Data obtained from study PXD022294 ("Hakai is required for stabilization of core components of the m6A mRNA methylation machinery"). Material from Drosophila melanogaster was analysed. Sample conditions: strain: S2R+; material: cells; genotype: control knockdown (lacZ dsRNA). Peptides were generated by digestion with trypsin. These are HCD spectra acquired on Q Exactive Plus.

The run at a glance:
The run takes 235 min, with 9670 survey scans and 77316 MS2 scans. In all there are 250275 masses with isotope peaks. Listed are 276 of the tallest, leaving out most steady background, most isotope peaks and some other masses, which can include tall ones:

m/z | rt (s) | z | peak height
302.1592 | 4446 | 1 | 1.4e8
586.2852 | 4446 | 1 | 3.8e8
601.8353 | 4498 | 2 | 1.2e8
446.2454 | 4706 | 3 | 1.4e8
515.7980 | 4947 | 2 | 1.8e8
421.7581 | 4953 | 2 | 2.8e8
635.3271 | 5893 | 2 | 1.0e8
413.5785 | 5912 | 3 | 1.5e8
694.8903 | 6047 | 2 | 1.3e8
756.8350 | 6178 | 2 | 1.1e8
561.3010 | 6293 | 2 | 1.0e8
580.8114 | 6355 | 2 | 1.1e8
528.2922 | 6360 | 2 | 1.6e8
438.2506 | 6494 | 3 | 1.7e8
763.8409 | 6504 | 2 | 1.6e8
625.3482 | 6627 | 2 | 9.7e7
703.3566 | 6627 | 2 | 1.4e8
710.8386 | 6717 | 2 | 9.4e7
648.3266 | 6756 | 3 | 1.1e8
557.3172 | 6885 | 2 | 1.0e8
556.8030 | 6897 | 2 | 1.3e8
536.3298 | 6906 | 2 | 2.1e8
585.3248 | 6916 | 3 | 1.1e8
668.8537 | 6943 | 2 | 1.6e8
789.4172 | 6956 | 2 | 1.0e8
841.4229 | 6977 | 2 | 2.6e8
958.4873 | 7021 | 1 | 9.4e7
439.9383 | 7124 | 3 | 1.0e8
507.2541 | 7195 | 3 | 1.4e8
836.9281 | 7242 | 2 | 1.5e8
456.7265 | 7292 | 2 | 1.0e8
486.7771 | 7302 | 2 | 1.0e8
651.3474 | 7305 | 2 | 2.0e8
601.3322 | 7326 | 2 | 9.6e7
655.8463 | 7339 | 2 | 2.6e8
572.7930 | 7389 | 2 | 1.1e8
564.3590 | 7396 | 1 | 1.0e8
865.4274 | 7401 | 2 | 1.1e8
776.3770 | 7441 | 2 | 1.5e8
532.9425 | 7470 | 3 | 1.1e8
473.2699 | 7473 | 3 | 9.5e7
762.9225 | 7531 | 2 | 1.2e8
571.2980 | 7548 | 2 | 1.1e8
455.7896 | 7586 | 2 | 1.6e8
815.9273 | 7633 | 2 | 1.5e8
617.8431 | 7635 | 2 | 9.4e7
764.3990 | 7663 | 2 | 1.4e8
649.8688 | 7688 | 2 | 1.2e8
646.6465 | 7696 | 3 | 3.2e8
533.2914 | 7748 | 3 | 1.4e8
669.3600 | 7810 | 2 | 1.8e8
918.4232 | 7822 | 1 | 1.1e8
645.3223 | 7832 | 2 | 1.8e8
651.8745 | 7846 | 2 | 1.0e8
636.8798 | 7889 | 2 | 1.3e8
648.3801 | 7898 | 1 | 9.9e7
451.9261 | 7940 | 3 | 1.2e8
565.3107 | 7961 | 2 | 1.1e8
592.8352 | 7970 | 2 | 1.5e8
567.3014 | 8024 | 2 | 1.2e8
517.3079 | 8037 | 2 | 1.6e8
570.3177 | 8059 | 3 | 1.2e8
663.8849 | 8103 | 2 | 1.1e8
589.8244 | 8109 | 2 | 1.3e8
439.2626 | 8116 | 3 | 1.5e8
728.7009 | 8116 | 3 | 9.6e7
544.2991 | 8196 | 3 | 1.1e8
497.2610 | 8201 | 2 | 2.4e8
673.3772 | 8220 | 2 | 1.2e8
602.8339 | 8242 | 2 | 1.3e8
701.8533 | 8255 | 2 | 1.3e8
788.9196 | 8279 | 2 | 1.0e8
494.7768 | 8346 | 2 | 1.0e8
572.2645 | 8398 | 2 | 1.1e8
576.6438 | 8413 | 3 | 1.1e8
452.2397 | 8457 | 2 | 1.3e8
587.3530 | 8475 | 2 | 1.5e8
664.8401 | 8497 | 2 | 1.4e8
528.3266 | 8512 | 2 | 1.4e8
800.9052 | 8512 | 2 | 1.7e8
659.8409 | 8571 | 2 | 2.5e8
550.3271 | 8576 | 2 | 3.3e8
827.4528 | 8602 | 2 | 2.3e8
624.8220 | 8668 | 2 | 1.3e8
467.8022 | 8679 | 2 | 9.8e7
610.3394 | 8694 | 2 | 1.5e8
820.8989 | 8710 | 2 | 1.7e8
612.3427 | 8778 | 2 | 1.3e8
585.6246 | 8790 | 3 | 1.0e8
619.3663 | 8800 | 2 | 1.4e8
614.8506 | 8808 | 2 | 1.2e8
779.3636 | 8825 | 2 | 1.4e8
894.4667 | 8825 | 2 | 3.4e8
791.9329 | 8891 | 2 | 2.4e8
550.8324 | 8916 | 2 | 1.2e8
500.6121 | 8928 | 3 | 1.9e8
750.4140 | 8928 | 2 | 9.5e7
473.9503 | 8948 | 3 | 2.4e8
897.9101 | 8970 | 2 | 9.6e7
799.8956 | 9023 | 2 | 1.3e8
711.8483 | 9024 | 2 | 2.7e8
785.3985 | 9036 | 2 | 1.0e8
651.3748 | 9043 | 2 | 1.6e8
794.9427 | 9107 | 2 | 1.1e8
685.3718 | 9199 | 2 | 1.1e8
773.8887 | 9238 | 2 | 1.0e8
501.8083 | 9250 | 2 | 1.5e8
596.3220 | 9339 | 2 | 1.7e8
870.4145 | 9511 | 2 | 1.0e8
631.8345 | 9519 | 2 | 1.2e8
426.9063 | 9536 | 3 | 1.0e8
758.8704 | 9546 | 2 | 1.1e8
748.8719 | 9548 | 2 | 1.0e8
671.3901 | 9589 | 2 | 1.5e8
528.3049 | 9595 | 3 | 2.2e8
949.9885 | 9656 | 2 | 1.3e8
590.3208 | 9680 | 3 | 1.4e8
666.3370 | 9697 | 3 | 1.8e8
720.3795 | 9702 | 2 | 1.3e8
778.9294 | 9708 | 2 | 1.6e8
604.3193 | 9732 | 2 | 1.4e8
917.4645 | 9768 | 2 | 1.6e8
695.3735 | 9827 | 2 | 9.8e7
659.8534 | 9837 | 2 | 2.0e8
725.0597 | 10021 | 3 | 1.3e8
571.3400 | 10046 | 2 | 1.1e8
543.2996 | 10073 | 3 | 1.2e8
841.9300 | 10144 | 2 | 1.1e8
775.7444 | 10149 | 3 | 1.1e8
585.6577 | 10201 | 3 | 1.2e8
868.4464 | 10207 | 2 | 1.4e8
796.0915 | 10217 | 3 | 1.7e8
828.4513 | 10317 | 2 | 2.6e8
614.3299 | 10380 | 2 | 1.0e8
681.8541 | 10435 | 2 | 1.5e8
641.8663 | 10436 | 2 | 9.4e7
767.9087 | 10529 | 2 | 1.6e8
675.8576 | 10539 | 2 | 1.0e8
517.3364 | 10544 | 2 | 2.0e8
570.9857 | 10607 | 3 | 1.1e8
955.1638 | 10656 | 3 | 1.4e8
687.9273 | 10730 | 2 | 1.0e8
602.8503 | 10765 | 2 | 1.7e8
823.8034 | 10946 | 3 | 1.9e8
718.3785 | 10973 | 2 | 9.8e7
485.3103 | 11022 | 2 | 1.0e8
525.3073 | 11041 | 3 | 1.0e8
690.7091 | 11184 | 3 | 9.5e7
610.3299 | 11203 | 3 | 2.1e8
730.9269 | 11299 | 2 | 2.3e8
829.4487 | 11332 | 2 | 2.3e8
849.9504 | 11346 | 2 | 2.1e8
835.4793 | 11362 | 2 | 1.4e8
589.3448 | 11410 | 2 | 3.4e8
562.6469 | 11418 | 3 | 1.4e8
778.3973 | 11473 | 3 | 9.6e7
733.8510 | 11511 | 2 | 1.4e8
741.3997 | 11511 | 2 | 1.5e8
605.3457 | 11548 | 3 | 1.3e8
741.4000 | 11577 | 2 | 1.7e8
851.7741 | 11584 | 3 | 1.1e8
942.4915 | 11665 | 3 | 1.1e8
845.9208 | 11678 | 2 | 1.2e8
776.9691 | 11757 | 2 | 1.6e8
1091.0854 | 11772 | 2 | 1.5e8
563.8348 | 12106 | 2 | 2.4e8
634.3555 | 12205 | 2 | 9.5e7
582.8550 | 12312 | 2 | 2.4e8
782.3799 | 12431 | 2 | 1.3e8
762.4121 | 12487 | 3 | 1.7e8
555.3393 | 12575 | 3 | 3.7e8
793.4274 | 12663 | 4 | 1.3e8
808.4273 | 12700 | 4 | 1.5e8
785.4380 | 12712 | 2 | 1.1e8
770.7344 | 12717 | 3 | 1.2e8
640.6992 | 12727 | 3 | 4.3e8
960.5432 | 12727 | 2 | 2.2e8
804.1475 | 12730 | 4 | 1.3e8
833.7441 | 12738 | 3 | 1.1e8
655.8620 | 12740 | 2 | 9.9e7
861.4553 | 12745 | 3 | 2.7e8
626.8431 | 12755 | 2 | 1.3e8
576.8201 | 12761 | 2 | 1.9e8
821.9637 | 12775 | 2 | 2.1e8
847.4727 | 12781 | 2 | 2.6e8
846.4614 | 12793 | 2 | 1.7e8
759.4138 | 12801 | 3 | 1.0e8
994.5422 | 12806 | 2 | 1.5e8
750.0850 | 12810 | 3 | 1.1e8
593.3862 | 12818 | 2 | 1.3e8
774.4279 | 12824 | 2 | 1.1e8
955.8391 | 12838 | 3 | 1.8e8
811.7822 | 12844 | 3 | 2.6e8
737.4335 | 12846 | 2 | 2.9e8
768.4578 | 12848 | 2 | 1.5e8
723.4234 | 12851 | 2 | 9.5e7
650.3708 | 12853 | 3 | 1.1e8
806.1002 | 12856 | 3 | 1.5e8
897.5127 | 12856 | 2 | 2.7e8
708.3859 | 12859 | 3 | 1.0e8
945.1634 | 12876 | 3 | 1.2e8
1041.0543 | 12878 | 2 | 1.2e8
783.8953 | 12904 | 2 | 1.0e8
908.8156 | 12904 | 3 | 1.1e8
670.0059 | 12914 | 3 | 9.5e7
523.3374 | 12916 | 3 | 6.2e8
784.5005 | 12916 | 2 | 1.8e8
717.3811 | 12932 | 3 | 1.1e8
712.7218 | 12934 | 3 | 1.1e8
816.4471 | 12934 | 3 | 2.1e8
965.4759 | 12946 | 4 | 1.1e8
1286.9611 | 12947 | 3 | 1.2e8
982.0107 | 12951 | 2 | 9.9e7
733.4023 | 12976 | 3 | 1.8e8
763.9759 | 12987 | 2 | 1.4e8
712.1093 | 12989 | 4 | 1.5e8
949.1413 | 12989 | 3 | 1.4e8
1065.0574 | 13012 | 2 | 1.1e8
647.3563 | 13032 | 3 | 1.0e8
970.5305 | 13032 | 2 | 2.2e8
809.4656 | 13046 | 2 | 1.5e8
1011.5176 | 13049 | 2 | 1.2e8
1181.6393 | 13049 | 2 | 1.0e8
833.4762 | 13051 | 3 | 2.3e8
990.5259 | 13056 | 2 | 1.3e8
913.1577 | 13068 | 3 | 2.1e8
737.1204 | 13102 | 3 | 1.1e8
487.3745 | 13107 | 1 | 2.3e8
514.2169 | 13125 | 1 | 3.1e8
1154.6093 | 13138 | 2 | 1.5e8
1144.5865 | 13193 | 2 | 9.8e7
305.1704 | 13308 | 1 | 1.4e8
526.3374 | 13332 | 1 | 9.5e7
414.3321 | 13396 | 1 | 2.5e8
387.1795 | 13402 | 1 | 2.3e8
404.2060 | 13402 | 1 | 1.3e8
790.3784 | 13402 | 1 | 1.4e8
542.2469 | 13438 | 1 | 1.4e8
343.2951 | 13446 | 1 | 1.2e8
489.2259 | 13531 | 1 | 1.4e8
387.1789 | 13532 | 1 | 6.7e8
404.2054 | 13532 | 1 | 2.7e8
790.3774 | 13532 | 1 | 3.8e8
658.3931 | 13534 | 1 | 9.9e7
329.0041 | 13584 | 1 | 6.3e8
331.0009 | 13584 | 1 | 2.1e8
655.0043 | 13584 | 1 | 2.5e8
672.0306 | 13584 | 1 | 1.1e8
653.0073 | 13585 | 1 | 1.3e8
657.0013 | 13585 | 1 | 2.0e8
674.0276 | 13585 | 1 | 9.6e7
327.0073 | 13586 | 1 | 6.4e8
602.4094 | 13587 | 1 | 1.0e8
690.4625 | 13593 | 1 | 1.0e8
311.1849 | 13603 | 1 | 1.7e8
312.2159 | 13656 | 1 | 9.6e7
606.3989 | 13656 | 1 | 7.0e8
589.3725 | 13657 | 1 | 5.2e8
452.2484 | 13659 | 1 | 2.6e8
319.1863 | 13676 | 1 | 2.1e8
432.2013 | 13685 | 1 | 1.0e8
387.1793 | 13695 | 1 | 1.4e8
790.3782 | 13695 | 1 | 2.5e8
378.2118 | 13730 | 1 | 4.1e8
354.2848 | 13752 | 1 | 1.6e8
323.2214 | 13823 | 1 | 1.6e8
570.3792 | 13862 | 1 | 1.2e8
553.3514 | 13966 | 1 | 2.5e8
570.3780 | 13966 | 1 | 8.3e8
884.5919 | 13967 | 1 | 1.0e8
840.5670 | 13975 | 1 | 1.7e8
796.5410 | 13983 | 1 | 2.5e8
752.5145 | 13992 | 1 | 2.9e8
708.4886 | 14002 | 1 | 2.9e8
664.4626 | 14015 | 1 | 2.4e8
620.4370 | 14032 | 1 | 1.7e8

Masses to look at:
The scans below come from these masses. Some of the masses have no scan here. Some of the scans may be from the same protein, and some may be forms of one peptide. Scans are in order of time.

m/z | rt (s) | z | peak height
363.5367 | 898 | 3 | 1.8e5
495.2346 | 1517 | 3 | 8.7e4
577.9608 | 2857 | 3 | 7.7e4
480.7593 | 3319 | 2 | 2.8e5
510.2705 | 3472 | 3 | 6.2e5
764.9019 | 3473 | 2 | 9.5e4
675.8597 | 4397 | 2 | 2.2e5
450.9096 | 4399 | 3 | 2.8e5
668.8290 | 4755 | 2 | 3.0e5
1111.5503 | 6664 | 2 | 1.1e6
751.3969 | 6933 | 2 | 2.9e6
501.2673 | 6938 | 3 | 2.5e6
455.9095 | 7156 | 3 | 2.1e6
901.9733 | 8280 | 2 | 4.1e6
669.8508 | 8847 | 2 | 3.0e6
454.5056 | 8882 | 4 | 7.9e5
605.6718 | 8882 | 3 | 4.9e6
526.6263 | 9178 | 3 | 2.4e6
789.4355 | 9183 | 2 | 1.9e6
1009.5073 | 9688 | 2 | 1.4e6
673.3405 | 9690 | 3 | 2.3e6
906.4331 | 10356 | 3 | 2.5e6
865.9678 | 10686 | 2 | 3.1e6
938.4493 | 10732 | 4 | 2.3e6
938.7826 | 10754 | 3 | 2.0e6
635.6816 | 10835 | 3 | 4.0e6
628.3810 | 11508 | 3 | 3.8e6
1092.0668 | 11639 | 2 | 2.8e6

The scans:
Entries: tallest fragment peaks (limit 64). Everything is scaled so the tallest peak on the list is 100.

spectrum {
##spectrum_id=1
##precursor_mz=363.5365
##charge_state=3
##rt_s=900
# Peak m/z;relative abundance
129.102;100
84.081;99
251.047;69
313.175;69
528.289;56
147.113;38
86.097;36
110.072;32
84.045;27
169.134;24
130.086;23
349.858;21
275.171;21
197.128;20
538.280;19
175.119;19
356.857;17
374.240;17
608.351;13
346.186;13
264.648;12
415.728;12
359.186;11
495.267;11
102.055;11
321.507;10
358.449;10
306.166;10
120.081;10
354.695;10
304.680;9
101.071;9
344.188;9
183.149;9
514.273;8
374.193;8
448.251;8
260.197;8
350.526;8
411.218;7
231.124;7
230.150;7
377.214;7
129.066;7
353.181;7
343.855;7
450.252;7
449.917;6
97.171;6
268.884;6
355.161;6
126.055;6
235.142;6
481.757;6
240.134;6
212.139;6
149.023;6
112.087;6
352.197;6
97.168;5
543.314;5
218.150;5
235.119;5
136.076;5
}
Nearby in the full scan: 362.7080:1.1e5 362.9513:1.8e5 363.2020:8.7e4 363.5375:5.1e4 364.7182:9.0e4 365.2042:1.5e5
Peak identities:
immonium K-NH3	84.081
immonium L/I	86.097
immonium H	110.072
y1-H2O	129.102
y1-NH3	130.086
y1	147.113
b3	374.193
y3	374.240
y8++	495.267
Call: VHHINNLNK
ID confidence: fairly confident
Source protein: Dystrophin, isoforms A/C/F/G/H (Dys, Q9VDW6)

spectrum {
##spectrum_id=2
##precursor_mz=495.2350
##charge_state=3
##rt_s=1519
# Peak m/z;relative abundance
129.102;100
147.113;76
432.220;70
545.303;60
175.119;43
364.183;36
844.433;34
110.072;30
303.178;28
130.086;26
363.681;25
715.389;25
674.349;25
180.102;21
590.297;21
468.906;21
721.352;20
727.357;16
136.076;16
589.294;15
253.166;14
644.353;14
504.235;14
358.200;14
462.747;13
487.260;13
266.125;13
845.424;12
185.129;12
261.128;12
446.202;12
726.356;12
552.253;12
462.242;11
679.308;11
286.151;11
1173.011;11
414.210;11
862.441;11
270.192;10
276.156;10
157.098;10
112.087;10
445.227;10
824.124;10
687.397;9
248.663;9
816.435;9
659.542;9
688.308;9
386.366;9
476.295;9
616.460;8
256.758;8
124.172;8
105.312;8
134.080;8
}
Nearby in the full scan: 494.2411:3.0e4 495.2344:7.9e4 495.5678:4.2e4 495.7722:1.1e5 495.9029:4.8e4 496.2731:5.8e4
Peak identities:
immonium H	110.072
immonium R-NH3	112.087
y1	175.119
b2	266.125
y2-NH3	286.151
y2	303.178
y3-H2O	414.210
y3	432.220
y4	545.303
b6	552.253
y5	674.349
Call: QHAGSASGNELEQR
ID confidence: confident
Source protein: Dystrophin, isoforms A/C/F/G/H (Dys, Q9VDW6)

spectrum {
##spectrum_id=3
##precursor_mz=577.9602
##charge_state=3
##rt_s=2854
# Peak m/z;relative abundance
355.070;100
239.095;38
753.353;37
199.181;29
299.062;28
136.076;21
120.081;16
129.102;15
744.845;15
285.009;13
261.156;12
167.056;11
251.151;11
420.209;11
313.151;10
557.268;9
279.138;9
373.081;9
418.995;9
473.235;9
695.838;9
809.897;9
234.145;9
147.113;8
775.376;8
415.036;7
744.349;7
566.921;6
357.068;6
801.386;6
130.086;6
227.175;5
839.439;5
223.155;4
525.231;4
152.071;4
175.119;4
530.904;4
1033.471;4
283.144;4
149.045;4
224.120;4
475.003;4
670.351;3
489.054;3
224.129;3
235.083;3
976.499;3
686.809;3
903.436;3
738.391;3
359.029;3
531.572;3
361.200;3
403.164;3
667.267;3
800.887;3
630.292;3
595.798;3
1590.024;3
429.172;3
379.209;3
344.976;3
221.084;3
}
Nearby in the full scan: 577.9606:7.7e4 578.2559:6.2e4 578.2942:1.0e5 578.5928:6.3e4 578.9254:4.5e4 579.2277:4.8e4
Peak identities:
y1-H2O	129.102
y1-NH3	130.086
y1	147.113
a2	199.181
b2	227.175
y2	261.156
y4	473.235
b10-H2O++	557.268
y10++	595.798
y12++	695.838
y6	738.391
y13-H2O++	744.349
y13-NH3++	744.845
y13++	753.353
y14-H2O++	800.887
y14-NH3++	801.386
y14++	809.897
y7	839.439
y8	976.499
Call: LLDAEDVHTHKPDNK
ID confidence: confident
Source protein: Dystrophin, isoforms A/C/F/G/H (Dys, Q9VDW6)

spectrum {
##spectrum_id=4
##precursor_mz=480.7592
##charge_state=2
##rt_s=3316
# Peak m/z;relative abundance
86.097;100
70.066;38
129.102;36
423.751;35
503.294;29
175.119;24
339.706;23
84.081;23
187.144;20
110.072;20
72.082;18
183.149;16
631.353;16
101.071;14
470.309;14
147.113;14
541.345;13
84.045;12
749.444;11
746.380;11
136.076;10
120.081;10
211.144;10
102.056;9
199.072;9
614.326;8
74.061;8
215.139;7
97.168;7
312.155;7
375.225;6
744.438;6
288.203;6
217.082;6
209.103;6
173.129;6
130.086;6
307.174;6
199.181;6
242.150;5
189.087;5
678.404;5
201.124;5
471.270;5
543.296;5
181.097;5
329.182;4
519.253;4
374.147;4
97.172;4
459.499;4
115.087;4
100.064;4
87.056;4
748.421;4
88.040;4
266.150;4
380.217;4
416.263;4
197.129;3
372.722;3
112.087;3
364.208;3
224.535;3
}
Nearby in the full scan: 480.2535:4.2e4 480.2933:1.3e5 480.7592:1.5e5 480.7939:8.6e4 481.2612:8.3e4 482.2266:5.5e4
Peak identities:
immonium E-H2O	84.045
immonium L/I	86.097
immonium Q	101.071
a1	102.056
immonium R-NH3	112.087
y1	175.119
a2	189.087
b2-H2O	199.072
b2	217.082
y2	288.203
y5-H2O++	307.174
b3-H2O	312.155
int. SLQ	329.182
y6-NH3++	364.208
y6++	372.722
y3	416.263
y4	503.294
y5-NH3	614.326
y5	631.353
y6	744.438
Call: ESLQSQIR
ID confidence: confident
Source protein: Dystrophin, isoforms A/C/F/G/H (Dys, Q9VDW6)

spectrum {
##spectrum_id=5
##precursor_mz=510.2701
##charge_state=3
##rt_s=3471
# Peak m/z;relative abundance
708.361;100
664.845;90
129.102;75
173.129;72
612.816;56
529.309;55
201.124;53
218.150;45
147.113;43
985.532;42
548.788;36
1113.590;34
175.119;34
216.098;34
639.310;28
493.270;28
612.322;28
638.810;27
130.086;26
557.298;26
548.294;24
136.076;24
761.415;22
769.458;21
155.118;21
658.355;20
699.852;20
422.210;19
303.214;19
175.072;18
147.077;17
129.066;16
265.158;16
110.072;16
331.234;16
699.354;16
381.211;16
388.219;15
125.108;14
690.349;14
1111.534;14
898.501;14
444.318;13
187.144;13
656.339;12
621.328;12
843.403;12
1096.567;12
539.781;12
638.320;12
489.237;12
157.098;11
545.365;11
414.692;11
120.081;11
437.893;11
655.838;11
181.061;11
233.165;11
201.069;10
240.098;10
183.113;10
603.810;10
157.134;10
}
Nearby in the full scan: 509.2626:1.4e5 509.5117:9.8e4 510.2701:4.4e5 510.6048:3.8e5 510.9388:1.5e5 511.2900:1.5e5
Peak identities:
immonium H	110.072
y1-H2O	129.102
y1-NH3	130.086
int. SS-CO	147.077
y1	147.113
a2	173.129
int. SS	175.072
b2-H2O	183.113
b2	201.124
int. SQ	216.098
y2	218.150
y3	331.234
y4	444.318
y9++	493.270
y5	545.365
y10-H2O++	548.294
y10-NH3++	548.788
y10++	557.298
y11-H2O++	612.322
y11-NH3++	612.816
y11++	621.328
y12-H2O++	655.838
y12-H2O++ isotope	656.339
y12++	664.845
y13-H2O++	699.354
y13-NH3++	699.852
y13++	708.361
y7	769.458
y8	898.501
y9	985.532
y10-NH3	1096.567
y10	1113.590
Call: LSSQQSESHTLLAK
ID confidence: confident
Source protein: Dystrophin, isoforms A/C/F/G/H (Dys, Q9VDW6)

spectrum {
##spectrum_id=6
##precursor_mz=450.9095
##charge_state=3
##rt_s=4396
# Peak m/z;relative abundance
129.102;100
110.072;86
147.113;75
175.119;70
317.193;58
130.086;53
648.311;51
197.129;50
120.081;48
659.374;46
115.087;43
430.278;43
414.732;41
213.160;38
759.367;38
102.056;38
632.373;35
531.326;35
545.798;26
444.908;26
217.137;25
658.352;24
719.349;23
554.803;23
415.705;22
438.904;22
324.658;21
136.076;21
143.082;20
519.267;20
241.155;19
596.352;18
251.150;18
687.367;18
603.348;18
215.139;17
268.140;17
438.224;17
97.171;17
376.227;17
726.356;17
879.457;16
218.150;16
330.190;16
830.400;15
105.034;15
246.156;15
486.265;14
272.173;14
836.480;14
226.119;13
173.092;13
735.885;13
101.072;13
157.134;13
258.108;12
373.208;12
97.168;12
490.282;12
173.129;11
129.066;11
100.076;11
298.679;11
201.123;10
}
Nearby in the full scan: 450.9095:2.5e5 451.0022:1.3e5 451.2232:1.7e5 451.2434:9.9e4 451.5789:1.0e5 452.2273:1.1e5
Peak identities:
immonium E	102.056
immonium F	120.081
y1	175.119
y2	246.156
y3	317.193
b5++	324.658
y4	430.278
precursor-H2O+++	444.908
b4	519.267
y5	531.326
y6	632.373
b5	648.311
b6	719.349
Call: TRFNEATTLAAR
ID confidence: confident
Source protein: Dystrophin, isoforms A/C/F/G/H (Dys, Q9VDW6)

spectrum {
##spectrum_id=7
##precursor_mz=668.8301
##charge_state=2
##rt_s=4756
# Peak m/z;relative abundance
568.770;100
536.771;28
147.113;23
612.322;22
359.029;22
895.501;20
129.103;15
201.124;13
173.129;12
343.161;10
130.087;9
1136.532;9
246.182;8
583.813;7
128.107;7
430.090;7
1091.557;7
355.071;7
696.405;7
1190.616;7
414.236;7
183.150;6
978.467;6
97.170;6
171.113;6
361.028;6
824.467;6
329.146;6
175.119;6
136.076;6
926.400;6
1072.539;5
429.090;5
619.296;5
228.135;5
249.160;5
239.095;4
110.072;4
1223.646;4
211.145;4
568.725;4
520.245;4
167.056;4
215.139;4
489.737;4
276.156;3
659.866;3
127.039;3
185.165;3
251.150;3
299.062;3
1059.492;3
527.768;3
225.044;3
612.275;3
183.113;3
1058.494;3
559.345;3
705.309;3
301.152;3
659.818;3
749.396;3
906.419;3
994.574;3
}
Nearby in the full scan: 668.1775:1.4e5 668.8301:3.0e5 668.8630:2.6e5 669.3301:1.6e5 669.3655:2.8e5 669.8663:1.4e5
Peak identities:
y1-H2O	129.103
y1-NH3	130.087
y1	147.113
a2	173.129
b2-H2O	183.113
b2	201.124
y2	276.156
y8++	520.245
y9-CH4SO++	536.771
y9++	568.770
y10++	619.296
precursor-H2O++	659.818
y7	926.400
y9-CH4SO	1072.539
y9	1136.532
Call: VTPLM[Oxidation]M[Oxidation]NEIEK
ID confidence: leaning
Source protein: Dystrophin, isoforms A/C/F/G/H (Dys, Q9VDW6), if the peptide is right
Apparently also in the isolation window: IGGDVAQHAELVK (2+, m/z 668.86): b2 171.113, b3 228.135, y2 246.182, b4 343.161, y5 559.345, y6 696.405, y7 824.467, y8 895.501, b10 978.467, y9 994.574, b11 1091.557, b12 1190.616, y12 1223.646

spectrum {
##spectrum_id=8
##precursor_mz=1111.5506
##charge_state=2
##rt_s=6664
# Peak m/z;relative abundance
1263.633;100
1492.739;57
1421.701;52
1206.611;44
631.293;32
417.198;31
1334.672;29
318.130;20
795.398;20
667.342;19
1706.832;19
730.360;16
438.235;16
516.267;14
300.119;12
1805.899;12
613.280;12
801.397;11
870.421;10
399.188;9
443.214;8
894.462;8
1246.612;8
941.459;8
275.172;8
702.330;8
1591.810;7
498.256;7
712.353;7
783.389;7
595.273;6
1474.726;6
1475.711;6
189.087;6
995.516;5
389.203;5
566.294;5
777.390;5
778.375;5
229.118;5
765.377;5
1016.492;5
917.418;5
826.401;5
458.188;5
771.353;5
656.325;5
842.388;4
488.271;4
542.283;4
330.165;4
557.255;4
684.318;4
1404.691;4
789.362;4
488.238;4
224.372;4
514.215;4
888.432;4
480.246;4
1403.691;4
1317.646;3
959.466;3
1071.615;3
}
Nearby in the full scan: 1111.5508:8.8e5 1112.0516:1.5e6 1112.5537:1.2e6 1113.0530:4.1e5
Peak identities:
b2	189.087
int. EV	229.118
y2	275.172
b3-H2O	300.119
b3	318.130
int. TEV	330.165
a4	389.203
b4-H2O	399.188
b4	417.198
y3	438.235
int. EVVD	443.214
a5	488.271
b5-H2O	498.256
b5	516.267
y4	566.294
b6-H2O	613.280
b6	631.293
y5	667.342
b7-H2O	712.353
b7	730.360
y6-H2O	777.390
y6-NH3	778.375
b8-H2O	783.389
y6	795.398
b8	801.397
b9-H2O	870.421
b9	888.432
y7	894.462
b10-H2O	941.459
b10	959.466
y8	995.516
b11	1016.492
y10	1206.611
y11-NH3	1246.612
y11	1263.633
y12-NH3	1317.646
y12	1334.672
y13-H2O	1403.691
y13-H2O isotope	1404.691
y13	1421.701
y14-H2O	1474.726
y14-NH3	1475.711
y14	1492.739
y15	1591.810
y16	1706.832
y17	1805.899
Call: STEVVDVASAGPNTVQTQYQK
ID confidence: confident
Source protein: Dystrophin, isoforms A/C/F/G/H (Dys, Q9VDW6)

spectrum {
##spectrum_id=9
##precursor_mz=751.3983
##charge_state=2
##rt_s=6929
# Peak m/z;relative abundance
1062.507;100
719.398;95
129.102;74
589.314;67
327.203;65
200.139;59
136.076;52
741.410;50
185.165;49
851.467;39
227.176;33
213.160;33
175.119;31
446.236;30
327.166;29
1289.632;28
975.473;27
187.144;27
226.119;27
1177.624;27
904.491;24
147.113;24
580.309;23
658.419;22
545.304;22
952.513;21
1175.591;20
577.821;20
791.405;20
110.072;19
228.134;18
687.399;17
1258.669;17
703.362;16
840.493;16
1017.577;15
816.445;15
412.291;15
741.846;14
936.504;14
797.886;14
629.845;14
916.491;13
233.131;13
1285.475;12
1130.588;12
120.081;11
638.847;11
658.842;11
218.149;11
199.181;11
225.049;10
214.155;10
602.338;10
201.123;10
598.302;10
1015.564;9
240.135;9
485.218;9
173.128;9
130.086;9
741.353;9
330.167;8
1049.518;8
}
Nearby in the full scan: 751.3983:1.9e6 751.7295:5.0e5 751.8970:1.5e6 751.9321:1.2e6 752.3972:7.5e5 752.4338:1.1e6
Peak identities:
y1-H2O	129.102
y1-NH3	130.086
y1	147.113
a2	185.165
y2-H2O	200.139
y2-NH3	201.123
b2	213.160
y2	218.149
b3	327.203
y5	446.236
y6	545.304
y10	975.473
y11	1062.507
y12	1175.591
y13	1289.632
Call: LVNISSDDIVGGNAK
ID confidence: confident
Source protein: Dystrophin, isoforms A/C/F/G/H (Dys, Q9VDW6)

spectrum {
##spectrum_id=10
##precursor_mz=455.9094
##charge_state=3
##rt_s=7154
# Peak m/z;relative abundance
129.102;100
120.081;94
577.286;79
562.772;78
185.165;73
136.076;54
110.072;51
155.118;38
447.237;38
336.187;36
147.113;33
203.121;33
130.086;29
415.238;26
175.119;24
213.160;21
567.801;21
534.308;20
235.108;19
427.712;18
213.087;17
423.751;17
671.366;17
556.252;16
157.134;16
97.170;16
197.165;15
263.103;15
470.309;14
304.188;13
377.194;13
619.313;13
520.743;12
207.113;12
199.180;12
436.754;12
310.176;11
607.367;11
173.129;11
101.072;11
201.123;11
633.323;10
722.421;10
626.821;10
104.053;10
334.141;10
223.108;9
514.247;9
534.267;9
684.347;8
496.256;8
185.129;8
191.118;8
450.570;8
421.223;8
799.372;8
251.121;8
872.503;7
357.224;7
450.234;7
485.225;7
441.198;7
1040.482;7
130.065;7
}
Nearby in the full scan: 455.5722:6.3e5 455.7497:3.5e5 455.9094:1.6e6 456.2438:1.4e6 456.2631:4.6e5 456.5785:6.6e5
Peak identities:
y1-H2O	129.102
y1-NH3	130.086
immonium Y	136.076
y1	147.113
a2	185.165
b2	213.160
y2	310.176
y6++	427.712
precursor-NH3+++	450.234
precursor-NH3+++ isotope	450.570
y7++	485.225
y3	496.256
y8++	520.743
y9++	577.286
y10++	626.821
y8	1040.482
Call: LVLADSRDWYK
ID confidence: confident
Source protein: Dystrophin, isoforms A/C/F/G/H (Dys, Q9VDW6)

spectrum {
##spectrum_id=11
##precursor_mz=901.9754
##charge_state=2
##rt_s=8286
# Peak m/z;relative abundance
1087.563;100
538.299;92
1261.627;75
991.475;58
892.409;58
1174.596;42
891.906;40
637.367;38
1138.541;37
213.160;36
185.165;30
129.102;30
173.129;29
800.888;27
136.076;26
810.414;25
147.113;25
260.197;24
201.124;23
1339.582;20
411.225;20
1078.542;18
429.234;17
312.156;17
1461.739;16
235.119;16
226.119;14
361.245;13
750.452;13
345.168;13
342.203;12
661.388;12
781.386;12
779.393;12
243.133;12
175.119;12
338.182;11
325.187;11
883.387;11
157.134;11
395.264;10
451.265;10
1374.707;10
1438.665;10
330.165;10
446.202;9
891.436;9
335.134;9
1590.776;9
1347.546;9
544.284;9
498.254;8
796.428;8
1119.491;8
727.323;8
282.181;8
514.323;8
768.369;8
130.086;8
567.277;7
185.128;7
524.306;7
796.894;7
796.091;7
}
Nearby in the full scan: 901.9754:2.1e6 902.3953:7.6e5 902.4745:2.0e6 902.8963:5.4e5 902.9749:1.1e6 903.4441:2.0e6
Peak identities:
y1-H2O	129.102
y1-NH3	130.086
y1	147.113
a2	185.165
b2	213.160
y2	260.197
int. PVD	312.156
int. LES	330.165
b3	342.203
y3	361.245
b4-H2O	411.225
b4	429.234
b5-H2O	524.306
y10++	544.284
y6	661.388
y8	891.436
y10	1087.563
y11	1174.596
y12	1261.627
y13	1374.707
y14	1461.739
y15	1590.776
Call: VLESLSSPVDDSNVTLK
ID confidence: confident
Source protein: Dystrophin, isoforms A/C/F/G/H (Dys, Q9VDW6)

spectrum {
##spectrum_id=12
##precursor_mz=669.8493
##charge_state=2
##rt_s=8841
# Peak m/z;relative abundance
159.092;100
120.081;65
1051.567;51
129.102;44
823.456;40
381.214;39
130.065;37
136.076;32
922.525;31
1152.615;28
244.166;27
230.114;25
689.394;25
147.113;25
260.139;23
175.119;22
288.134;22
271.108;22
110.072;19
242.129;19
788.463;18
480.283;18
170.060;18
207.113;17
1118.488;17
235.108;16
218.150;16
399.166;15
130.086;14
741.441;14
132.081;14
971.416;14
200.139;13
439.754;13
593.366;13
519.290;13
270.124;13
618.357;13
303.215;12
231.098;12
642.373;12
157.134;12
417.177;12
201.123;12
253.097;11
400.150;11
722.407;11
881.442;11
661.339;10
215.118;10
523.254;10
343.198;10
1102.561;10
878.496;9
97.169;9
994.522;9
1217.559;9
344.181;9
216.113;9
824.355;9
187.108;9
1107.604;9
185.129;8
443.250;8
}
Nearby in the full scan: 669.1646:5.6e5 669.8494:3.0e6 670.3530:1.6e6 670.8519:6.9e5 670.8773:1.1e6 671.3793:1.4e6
Peak identities:
y1-H2O	129.102
y1-NH3	130.086
immonium Y	136.076
y1	147.113
immonium W	159.092
y2-H2O	200.139
y2-NH3	201.123
int. YA-CO	207.113
y2	218.150
int. TE	231.098
int. YA	235.108
a2	260.139
b2-H2O	270.124
b2	288.134
int. TEL	344.181
y3	381.214
b3-H2O	399.166
b3	417.177
int. VTEL	443.250
y4	480.283
y5	593.366
precursor-NH3++	661.339
y6	722.407
y7	823.456
y8	922.525
y9	1051.567
y10	1152.615
Call: WTEVTELVYAK
ID confidence: confident
Source protein: Dystrophin, isoforms A/C/F/G/H (Dys, Q9VDW6)

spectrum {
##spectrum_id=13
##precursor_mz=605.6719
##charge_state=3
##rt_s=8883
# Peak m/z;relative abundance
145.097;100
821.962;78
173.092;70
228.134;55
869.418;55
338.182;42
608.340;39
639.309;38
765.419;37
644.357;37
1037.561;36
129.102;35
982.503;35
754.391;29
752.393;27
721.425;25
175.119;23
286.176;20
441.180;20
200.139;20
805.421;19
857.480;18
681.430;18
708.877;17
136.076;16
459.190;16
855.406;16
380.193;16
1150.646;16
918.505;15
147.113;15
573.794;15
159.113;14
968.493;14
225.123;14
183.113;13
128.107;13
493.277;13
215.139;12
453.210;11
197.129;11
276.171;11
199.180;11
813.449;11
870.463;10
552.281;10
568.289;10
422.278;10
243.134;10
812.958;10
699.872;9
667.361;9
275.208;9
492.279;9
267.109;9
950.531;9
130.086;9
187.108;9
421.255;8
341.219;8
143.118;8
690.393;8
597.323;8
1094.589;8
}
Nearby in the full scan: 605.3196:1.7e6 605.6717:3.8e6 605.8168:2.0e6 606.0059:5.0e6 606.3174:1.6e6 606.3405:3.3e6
Peak identities:
y1-H2O	129.102
y1-NH3	130.086
a2	145.097
y1	147.113
b2	173.092
int. LE-CO	215.139
int. LE-H2O	225.123
int. LE	243.134
int. EH	267.109
y2	275.208
int. FK	276.171
b3	286.176
int. HIS	338.182
int. LEH	380.193
y3	422.278
int. LLEH	493.277
y5	608.340
y11++	644.357
y12-H2O++	699.872
y12++	708.877
y6	721.425
y13++	765.419
y14-H2O++	812.958
y14-NH3++	813.449
y14++	821.962
y15++	857.480
y8	950.531
y9	1037.561
b10	1094.589
y10	1150.646
Call: TALLEHISTQLGEFKK
ID confidence: confident
Source protein: Dystrophin, isoforms A/C/F/G/H (Dys, Q9VDW6)
Apparently also in the isolation window: AGVLDSVM[Oxidation]FVR (2+, m/z 605.32): y1 175.119, b3 228.134, b4 341.219, y3 421.255, y4 568.289, y5 667.361, y6 754.391, y7 869.418, y8 982.503

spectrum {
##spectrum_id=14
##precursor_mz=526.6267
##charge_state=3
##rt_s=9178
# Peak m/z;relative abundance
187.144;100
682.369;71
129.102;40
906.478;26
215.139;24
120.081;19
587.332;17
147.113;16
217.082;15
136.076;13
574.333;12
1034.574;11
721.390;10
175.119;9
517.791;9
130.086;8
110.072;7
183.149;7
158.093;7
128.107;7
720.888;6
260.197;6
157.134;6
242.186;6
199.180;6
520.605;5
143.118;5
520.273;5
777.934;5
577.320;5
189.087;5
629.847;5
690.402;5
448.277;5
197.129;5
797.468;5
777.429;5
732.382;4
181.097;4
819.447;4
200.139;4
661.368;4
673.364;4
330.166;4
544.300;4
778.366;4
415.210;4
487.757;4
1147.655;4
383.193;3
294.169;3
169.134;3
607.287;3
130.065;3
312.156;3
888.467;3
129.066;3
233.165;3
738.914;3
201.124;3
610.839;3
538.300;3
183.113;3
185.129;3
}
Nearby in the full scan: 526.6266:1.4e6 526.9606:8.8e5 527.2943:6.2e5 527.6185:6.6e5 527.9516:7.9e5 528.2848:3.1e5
Peak identities:
y1-H2O	129.102
y1-NH3	130.086
y1	147.113
int. LS-H2O	183.113
a2	187.144
int. ST	189.087
b2-H2O	197.129
int. LS	201.124
b2	215.139
int. SE	217.082
y2-H2O	242.186
y2	260.197
int. LSE-H2O	312.156
int. LSE	330.166
y4	448.277
y9++	517.791
b5	544.300
y10++	574.333
y5	577.320
y11-H2O++	629.847
y12++	682.369
y6	690.402
y13++	738.914
y7	819.447
b8	888.467
y8	906.478
y9	1034.574
y10	1147.655
Call: TLSEIKSEIESTIK
ID confidence: confident
Source protein: Dystrophin, isoforms A/C/F/G/H (Dys, Q9VDW6)

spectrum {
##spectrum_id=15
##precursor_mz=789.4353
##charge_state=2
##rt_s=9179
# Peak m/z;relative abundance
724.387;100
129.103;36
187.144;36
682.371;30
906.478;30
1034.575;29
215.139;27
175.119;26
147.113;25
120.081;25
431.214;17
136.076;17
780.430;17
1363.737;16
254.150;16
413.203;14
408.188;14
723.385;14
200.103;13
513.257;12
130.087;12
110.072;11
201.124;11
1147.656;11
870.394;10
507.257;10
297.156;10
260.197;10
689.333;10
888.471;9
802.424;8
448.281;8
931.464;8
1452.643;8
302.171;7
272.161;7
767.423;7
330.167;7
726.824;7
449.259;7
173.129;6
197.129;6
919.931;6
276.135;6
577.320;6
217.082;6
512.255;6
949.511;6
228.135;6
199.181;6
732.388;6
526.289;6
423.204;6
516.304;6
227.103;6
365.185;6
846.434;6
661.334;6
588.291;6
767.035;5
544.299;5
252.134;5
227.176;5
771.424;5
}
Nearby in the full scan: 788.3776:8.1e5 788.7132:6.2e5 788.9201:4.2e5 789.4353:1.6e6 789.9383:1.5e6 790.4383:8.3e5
The same neutral mass as scan 14, at another charge and at about the same time. Shared peaks include scan 14's y1, y2, y4, y5, y8, y9, y10 and y12++.
Peak identities:
y1-H2O	129.103
y1-NH3	130.087
y1	147.113
a2	187.144
b2-H2O	197.129
b2	215.139
y2	260.197
b3	302.171
int. LSE	330.167
b4-H2O	413.203
b4	431.214
y4	448.281
a5	516.304
b5-H2O	526.289
b5	544.299
y5	577.320
y12++	682.371
precursor-H2O++	780.430
y7-NH3	802.424
b8	888.471
y8	906.478
y9	1034.575
y10	1147.656
y12	1363.737
Call: TLSEIKSEIESTIK
ID confidence: confident
Source protein: Dystrophin, isoforms A/C/F/G/H (Dys, Q9VDW6)

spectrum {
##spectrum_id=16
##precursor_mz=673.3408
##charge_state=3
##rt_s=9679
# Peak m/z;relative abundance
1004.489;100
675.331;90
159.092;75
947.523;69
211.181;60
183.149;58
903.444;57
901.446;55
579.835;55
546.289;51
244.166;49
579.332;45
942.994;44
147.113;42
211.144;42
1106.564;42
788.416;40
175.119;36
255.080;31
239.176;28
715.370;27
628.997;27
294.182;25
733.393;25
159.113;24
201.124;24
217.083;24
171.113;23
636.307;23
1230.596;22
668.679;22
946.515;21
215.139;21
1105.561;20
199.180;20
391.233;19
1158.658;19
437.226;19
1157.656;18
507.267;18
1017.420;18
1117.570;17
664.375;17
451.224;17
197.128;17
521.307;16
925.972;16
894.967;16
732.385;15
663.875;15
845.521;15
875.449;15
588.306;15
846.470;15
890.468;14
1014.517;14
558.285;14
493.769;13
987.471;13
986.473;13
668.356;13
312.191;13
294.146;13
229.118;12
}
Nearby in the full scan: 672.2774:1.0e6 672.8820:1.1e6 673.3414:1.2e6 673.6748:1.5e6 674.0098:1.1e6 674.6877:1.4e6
Peak identities:
y1	147.113
immonium W	159.092
y2	244.166
b7++	451.224
y5	546.289
b9++	558.285
y6	675.331
b6	715.370
y7	788.416
b7	901.446
y8	903.444
y9-H2O	986.473
y9-NH3	987.471
y9	1004.489
b8	1014.517
y10	1117.570
b10	1230.596
Call: LKETDQWLTDLESNTPK
ID confidence: confident
Source protein: Dystrophin, isoforms A/C/F/G/H (Dys, Q9VDW6)

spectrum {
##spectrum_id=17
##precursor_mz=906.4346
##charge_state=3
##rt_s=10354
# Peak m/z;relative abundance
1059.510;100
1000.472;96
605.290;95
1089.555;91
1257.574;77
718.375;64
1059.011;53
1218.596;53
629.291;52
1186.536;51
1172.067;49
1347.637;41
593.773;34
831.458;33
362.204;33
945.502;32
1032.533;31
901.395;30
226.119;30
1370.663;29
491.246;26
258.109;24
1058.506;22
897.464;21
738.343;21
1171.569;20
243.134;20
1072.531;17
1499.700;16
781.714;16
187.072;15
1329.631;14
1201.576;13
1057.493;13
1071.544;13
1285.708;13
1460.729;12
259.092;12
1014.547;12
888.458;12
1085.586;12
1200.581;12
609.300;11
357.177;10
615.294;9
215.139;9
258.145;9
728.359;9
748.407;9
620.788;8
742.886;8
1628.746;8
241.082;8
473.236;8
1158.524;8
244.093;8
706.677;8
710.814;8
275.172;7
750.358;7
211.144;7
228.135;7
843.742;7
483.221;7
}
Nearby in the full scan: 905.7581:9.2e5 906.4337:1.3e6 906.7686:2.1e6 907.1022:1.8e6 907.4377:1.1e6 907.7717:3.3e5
Peak identities:
int. GE	187.072
b2	215.139
int. NL	228.135
int. EE-H2O	241.082
int. LE	243.134
int. NE	244.093
int. QE	258.109
y2-NH3	258.145
int. EE	259.092
y2	275.172
int. INE	357.177
y3	362.204
y4-H2O	473.236
y4	491.246
b10++	593.773
y5	605.290
b5	609.300
b11++	629.291
y6	718.375
b6	738.343
b13++	750.358
y7	831.458
y8	945.502
b8	1000.472
y9	1032.533
b9	1057.493
y10-H2O	1071.544
y10-NH3	1072.531
y10	1089.555
b10	1186.536
y11-H2O	1200.581
y11-NH3	1201.576
y11	1218.596
b11	1257.574
y12-H2O	1329.631
y12	1347.637
b12	1370.663
y13	1460.729
b13	1499.700
b14	1628.746
Call: LTEHQEYVGEALEEGSNLINESQK
ID confidence: confident
Source protein: Dystrophin, isoforms A/C/F/G/H (Dys, Q9VDW6)

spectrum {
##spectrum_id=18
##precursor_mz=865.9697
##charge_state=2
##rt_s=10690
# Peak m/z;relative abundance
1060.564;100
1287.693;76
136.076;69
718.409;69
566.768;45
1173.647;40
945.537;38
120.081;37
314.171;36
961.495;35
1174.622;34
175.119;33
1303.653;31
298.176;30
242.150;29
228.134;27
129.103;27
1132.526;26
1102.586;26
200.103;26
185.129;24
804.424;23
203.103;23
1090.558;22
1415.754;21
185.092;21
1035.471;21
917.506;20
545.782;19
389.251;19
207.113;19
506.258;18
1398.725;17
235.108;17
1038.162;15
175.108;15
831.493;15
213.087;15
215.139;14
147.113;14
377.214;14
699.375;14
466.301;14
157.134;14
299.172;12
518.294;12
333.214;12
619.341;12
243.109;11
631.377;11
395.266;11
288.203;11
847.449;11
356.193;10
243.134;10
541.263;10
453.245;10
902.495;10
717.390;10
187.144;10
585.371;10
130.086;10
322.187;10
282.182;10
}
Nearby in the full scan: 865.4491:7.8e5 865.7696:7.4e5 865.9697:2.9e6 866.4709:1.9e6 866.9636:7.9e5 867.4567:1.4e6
Peak identities:
a2	175.108
y1	175.119
b2-H2O	185.092
b2	203.103
y2	288.203
b3-H2O	298.176
int. LQN	356.193
y3	389.251
y4	518.294
b5-NH3	541.263
y5	631.377
y12-H2O++	699.375
y6	718.409
y7	831.493
y8	945.537
y9	1060.564
y10	1173.647
y11	1287.693
y12-NH3	1398.725
y12	1415.754
Call: TTLQNLDNISLETLR
ID confidence: confident
Source protein: Dystrophin, isoforms A/C/F/G/H (Dys, Q9VDW6)
Apparently also in the isolation window: LAELENVNDLLETTR (2+, m/z 865.45): b2 185.129, b3 314.171, y3 377.214, y4 506.258, y5 619.341, y7 847.449, y8 961.495, y11 1303.653

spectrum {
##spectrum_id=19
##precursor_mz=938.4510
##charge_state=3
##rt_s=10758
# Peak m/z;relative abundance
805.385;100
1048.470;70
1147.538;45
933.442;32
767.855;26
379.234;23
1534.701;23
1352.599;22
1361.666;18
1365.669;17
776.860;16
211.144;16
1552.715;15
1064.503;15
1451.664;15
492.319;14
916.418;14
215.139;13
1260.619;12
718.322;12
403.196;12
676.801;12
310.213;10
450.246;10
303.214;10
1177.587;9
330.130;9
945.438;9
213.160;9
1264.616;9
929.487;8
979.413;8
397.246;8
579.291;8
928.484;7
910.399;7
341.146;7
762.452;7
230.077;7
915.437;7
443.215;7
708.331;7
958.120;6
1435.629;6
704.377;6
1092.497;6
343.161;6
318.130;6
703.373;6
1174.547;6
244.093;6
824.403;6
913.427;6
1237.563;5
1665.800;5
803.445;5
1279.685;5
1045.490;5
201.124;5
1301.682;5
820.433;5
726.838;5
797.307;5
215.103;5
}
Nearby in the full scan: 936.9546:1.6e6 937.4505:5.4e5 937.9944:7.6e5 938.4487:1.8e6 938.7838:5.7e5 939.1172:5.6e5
Peak identities:
int. LS	201.124
int. IV	213.160
b2	215.103
int. TI	215.139
int. DN	230.077
int. DQ	244.093
b3	330.130
int. DQP	341.146
int. LDN	343.161
y6++	403.196
b4	443.215
y3	450.246
y4	579.291
b12++	676.801
y5	708.331
b14-H2O++	767.855
b14++	776.860
y6	805.385
b15-H2O++	824.403
y7-H2O	915.437
y7-NH3	916.418
y7	933.442
y8	1048.470
y9	1147.538
b11	1237.563
y10	1260.619
b12	1352.599
y11	1361.666
b13	1451.664
b14-H2O	1534.701
b14	1552.715
b15	1665.800
Call: VDDILSDHLDNDVTIVDQPEEFQR with an M+1 precursor
ID confidence: confident
Source protein: Dystrophin, isoforms A/C/F/G/H (Dys, Q9VDW6)

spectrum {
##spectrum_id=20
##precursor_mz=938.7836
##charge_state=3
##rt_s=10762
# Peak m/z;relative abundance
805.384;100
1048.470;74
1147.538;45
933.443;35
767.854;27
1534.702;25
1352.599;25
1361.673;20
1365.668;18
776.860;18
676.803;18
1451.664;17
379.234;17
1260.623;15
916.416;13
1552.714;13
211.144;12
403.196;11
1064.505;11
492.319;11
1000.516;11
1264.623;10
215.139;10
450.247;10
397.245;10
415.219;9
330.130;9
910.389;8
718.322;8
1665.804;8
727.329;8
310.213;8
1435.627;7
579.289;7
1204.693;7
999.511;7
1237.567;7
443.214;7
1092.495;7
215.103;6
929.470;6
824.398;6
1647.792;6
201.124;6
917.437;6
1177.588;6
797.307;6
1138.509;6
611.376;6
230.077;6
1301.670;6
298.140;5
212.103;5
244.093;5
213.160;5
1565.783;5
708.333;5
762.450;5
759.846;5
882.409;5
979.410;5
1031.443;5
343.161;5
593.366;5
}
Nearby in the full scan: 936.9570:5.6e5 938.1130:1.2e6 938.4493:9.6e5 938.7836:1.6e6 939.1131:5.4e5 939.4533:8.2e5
Peak identities:
int. LS	201.124
int. IV	213.160
b2	215.103
int. TI	215.139
int. DN	230.077
int. DQ	244.093
b3	330.130
int. LDN	343.161
y6++	403.196
a4	415.219
b4	443.214
y3	450.247
y4	579.289
b12++	676.803
y5	708.333
b14-H2O++	767.854
b14++	776.860
y6	805.384
b15-H2O++	824.398
y7-NH3	916.416
y7	933.443
y8-NH3	1031.443
y8	1048.470
y9	1147.538
b11	1237.567
y10	1260.623
b12	1352.599
y11	1361.673
b13	1451.664
b14-H2O	1534.702
b14	1552.714
b15-H2O	1647.792
b15	1665.804
Call: VDDILSDHLDNDVTIVDQPEEFQR with an M+2 precursor
ID confidence: confident
Source protein: Dystrophin, isoforms A/C/F/G/H (Dys, Q9VDW6)

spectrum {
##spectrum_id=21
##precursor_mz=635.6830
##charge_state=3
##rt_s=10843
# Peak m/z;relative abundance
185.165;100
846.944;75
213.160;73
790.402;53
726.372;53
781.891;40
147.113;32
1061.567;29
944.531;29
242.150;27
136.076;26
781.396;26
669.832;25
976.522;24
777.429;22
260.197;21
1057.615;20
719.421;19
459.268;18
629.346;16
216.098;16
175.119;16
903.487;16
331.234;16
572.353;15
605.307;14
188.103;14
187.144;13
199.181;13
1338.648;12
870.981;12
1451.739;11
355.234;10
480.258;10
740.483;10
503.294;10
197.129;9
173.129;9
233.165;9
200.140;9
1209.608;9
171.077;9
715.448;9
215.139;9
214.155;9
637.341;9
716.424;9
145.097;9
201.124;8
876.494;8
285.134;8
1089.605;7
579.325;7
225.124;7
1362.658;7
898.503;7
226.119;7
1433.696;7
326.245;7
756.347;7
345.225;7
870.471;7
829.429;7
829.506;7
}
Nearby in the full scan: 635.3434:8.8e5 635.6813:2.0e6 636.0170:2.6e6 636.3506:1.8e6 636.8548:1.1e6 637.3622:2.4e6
Peak identities:
immonium Y	136.076
y1	147.113
a2	185.165
b2	213.160
int. IQ-CO	214.155
int. IQ	242.150
y2	260.197
b3	326.245
y3	331.234
int. LIQ	355.234
y8++	480.258
y10++	605.307
y11++	669.832
y6	715.448
y12++	726.372
y13-H2O++	781.396
y13-NH3++	781.891
y13++	790.402
y14++	846.944
y15++	903.487
y10	1209.608
y11	1338.648
y12	1451.739
Call: VLIQLESYEDRLDALK
ID confidence: confident
Source protein: Dystrophin, isoforms A/C/F/G/H (Dys, Q9VDW6)

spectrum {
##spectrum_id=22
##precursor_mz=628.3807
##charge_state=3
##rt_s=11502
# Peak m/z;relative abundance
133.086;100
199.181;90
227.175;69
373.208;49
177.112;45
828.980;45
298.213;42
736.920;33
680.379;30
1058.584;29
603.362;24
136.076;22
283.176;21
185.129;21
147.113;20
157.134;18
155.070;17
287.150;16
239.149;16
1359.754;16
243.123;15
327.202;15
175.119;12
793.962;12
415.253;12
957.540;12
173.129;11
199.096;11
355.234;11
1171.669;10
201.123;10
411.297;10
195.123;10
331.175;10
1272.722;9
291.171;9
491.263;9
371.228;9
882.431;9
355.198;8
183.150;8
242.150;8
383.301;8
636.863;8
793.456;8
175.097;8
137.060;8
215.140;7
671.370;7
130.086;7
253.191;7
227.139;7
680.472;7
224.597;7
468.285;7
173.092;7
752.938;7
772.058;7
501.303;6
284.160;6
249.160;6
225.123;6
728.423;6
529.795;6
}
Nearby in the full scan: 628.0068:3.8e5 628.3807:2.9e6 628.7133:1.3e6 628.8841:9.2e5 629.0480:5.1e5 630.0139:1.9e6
Peak identities:
y1-NH3	130.086
y1	147.113
int. LA-CO	157.134
int. LS-CO	173.129
int. LA	185.129
a2	199.181
int. LS	201.123
int. TL	215.140
b2	227.175
y4-H2O++	242.150
b3	298.213
y3-H2O	355.198
y3	373.208
a4	383.301
b4	411.297
int. LLST	415.253
int. LKPE	468.285
y4	501.303
y9++	529.795
y11++	636.863
y12-H2O++	671.370
y12++	680.379
y13++	736.920
y14++	793.456
y14++ isotope	793.962
y15++	828.980
y8	957.540
y9	1058.584
y10	1171.669
y11	1272.722
y12	1359.754
Call: LLALLSTLTQTNLKPEK
ID confidence: confident
Source protein: Dystrophin, isoforms A/C/F/G/H (Dys, Q9VDW6)

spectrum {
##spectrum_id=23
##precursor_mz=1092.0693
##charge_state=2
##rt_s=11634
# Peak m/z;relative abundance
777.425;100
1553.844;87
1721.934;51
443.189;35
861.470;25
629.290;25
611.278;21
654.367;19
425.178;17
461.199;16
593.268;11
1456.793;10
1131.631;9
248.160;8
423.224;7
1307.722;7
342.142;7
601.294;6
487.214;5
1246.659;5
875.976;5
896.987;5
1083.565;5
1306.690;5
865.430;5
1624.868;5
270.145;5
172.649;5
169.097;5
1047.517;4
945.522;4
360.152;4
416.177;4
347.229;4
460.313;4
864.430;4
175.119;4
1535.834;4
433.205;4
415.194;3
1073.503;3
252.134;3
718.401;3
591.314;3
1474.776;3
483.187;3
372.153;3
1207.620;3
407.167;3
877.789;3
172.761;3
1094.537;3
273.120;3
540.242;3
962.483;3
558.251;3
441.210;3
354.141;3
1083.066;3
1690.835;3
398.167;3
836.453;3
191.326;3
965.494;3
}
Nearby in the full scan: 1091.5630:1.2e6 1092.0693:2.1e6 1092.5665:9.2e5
Peak identities:
int. AP	169.097
y2	248.160
int. GSGA	273.120
y3	347.229
b5-H2O	372.153
int. DSVN	416.177
int. PPLD	423.224
a6	433.205
b6-H2O	443.189
y4	460.313
b6	461.199
b7-H2O	540.242
b7	558.251
int. PAPPLD	591.314
a8	601.294
b8-H2O	611.278
b8	629.290
y6	718.401
y14++	777.425
y16++	861.470
y17++	896.987
y8	945.522
y10	1131.631
y11	1246.659
y13	1456.793
y14-H2O	1535.834
y14	1553.844
y15	1624.868
y16	1721.934
Call: TSGSGAPAPPLDSVNIEELVTK with an M+1 precursor
ID confidence: confident
Source protein: Dystrophin, isoforms A/C/F/G/H (Dys, Q9VDW6)

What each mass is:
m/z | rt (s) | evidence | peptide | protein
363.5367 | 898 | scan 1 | VHHINNLNK | Dys
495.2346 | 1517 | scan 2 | QHAGSASGNELEQR | Dys
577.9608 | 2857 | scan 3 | LLDAEDVHTHKPDNK | Dys
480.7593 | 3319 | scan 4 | ESLQSQIR | Dys
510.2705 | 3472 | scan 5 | LSSQQSESHTLLAK | Dys
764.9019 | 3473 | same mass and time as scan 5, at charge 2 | LSSQQSESHTLLAK | Dys
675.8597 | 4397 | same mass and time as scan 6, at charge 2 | TRFNEATTLAAR | Dys
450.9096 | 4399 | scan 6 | TRFNEATTLAAR | Dys
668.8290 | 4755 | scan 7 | VTPLM[Oxidation]M[Oxidation]NEIEK (uncertain) | Dys, if the peptide is right
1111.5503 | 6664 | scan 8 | STEVVDVASAGPNTVQTQYQK | Dys
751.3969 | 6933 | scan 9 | LVNISSDDIVGGNAK | Dys
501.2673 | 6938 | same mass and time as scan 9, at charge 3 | LVNISSDDIVGGNAK | Dys
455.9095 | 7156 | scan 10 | LVLADSRDWYK | Dys
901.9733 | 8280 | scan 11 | VLESLSSPVDDSNVTLK | Dys
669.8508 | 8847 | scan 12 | WTEVTELVYAK | Dys
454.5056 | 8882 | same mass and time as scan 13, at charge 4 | TALLEHISTQLGEFKK | Dys
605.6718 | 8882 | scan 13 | TALLEHISTQLGEFKK | Dys
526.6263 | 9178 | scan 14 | TLSEIKSEIESTIK | Dys
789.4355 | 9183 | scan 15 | TLSEIKSEIESTIK | Dys
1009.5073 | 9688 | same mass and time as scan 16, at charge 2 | LKETDQWLTDLESNTPK | Dys
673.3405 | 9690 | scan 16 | LKETDQWLTDLESNTPK | Dys
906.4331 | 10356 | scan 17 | LTEHQEYVGEALEEGSNLINESQK | Dys
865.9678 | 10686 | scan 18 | TTLQNLDNISLETLR | Dys
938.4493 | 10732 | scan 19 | VDDILSDHLDNDVTIVDQPEEFQR with an M+1 precursor | Dys
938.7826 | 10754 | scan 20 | VDDILSDHLDNDVTIVDQPEEFQR with an M+2 precursor | Dys
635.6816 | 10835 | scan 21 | VLIQLESYEDRLDALK | Dys
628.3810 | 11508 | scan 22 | LLALLSTLTQTNLKPEK | Dys
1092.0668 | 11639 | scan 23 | TSGSGAPAPPLDSVNIEELVTK with an M+1 precursor | Dys

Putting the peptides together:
- Scans 1, 2, 3, 4, 5, 6, 8, 9, 10, 11, 12, 13, 14, 15, 16, 17, 18, 19, 20, 21, 22 and 23: 20 peptides of Dystrophin, isoforms A/C/F/G/H (Dys, Q9VDW6). These scans cover residues 47-63, 68-76, 88-102, 202-216, 357-380, 596-611, 772-785, 797-821, 1024-1031, 1065-1081, 1154-1180, 1297-1320, 1399-1419, 1426-1439, 1575-1589, 1623-1634, 1983-1999 and 2100-2121 of its 3598 residues. Scan 7 may belong here too.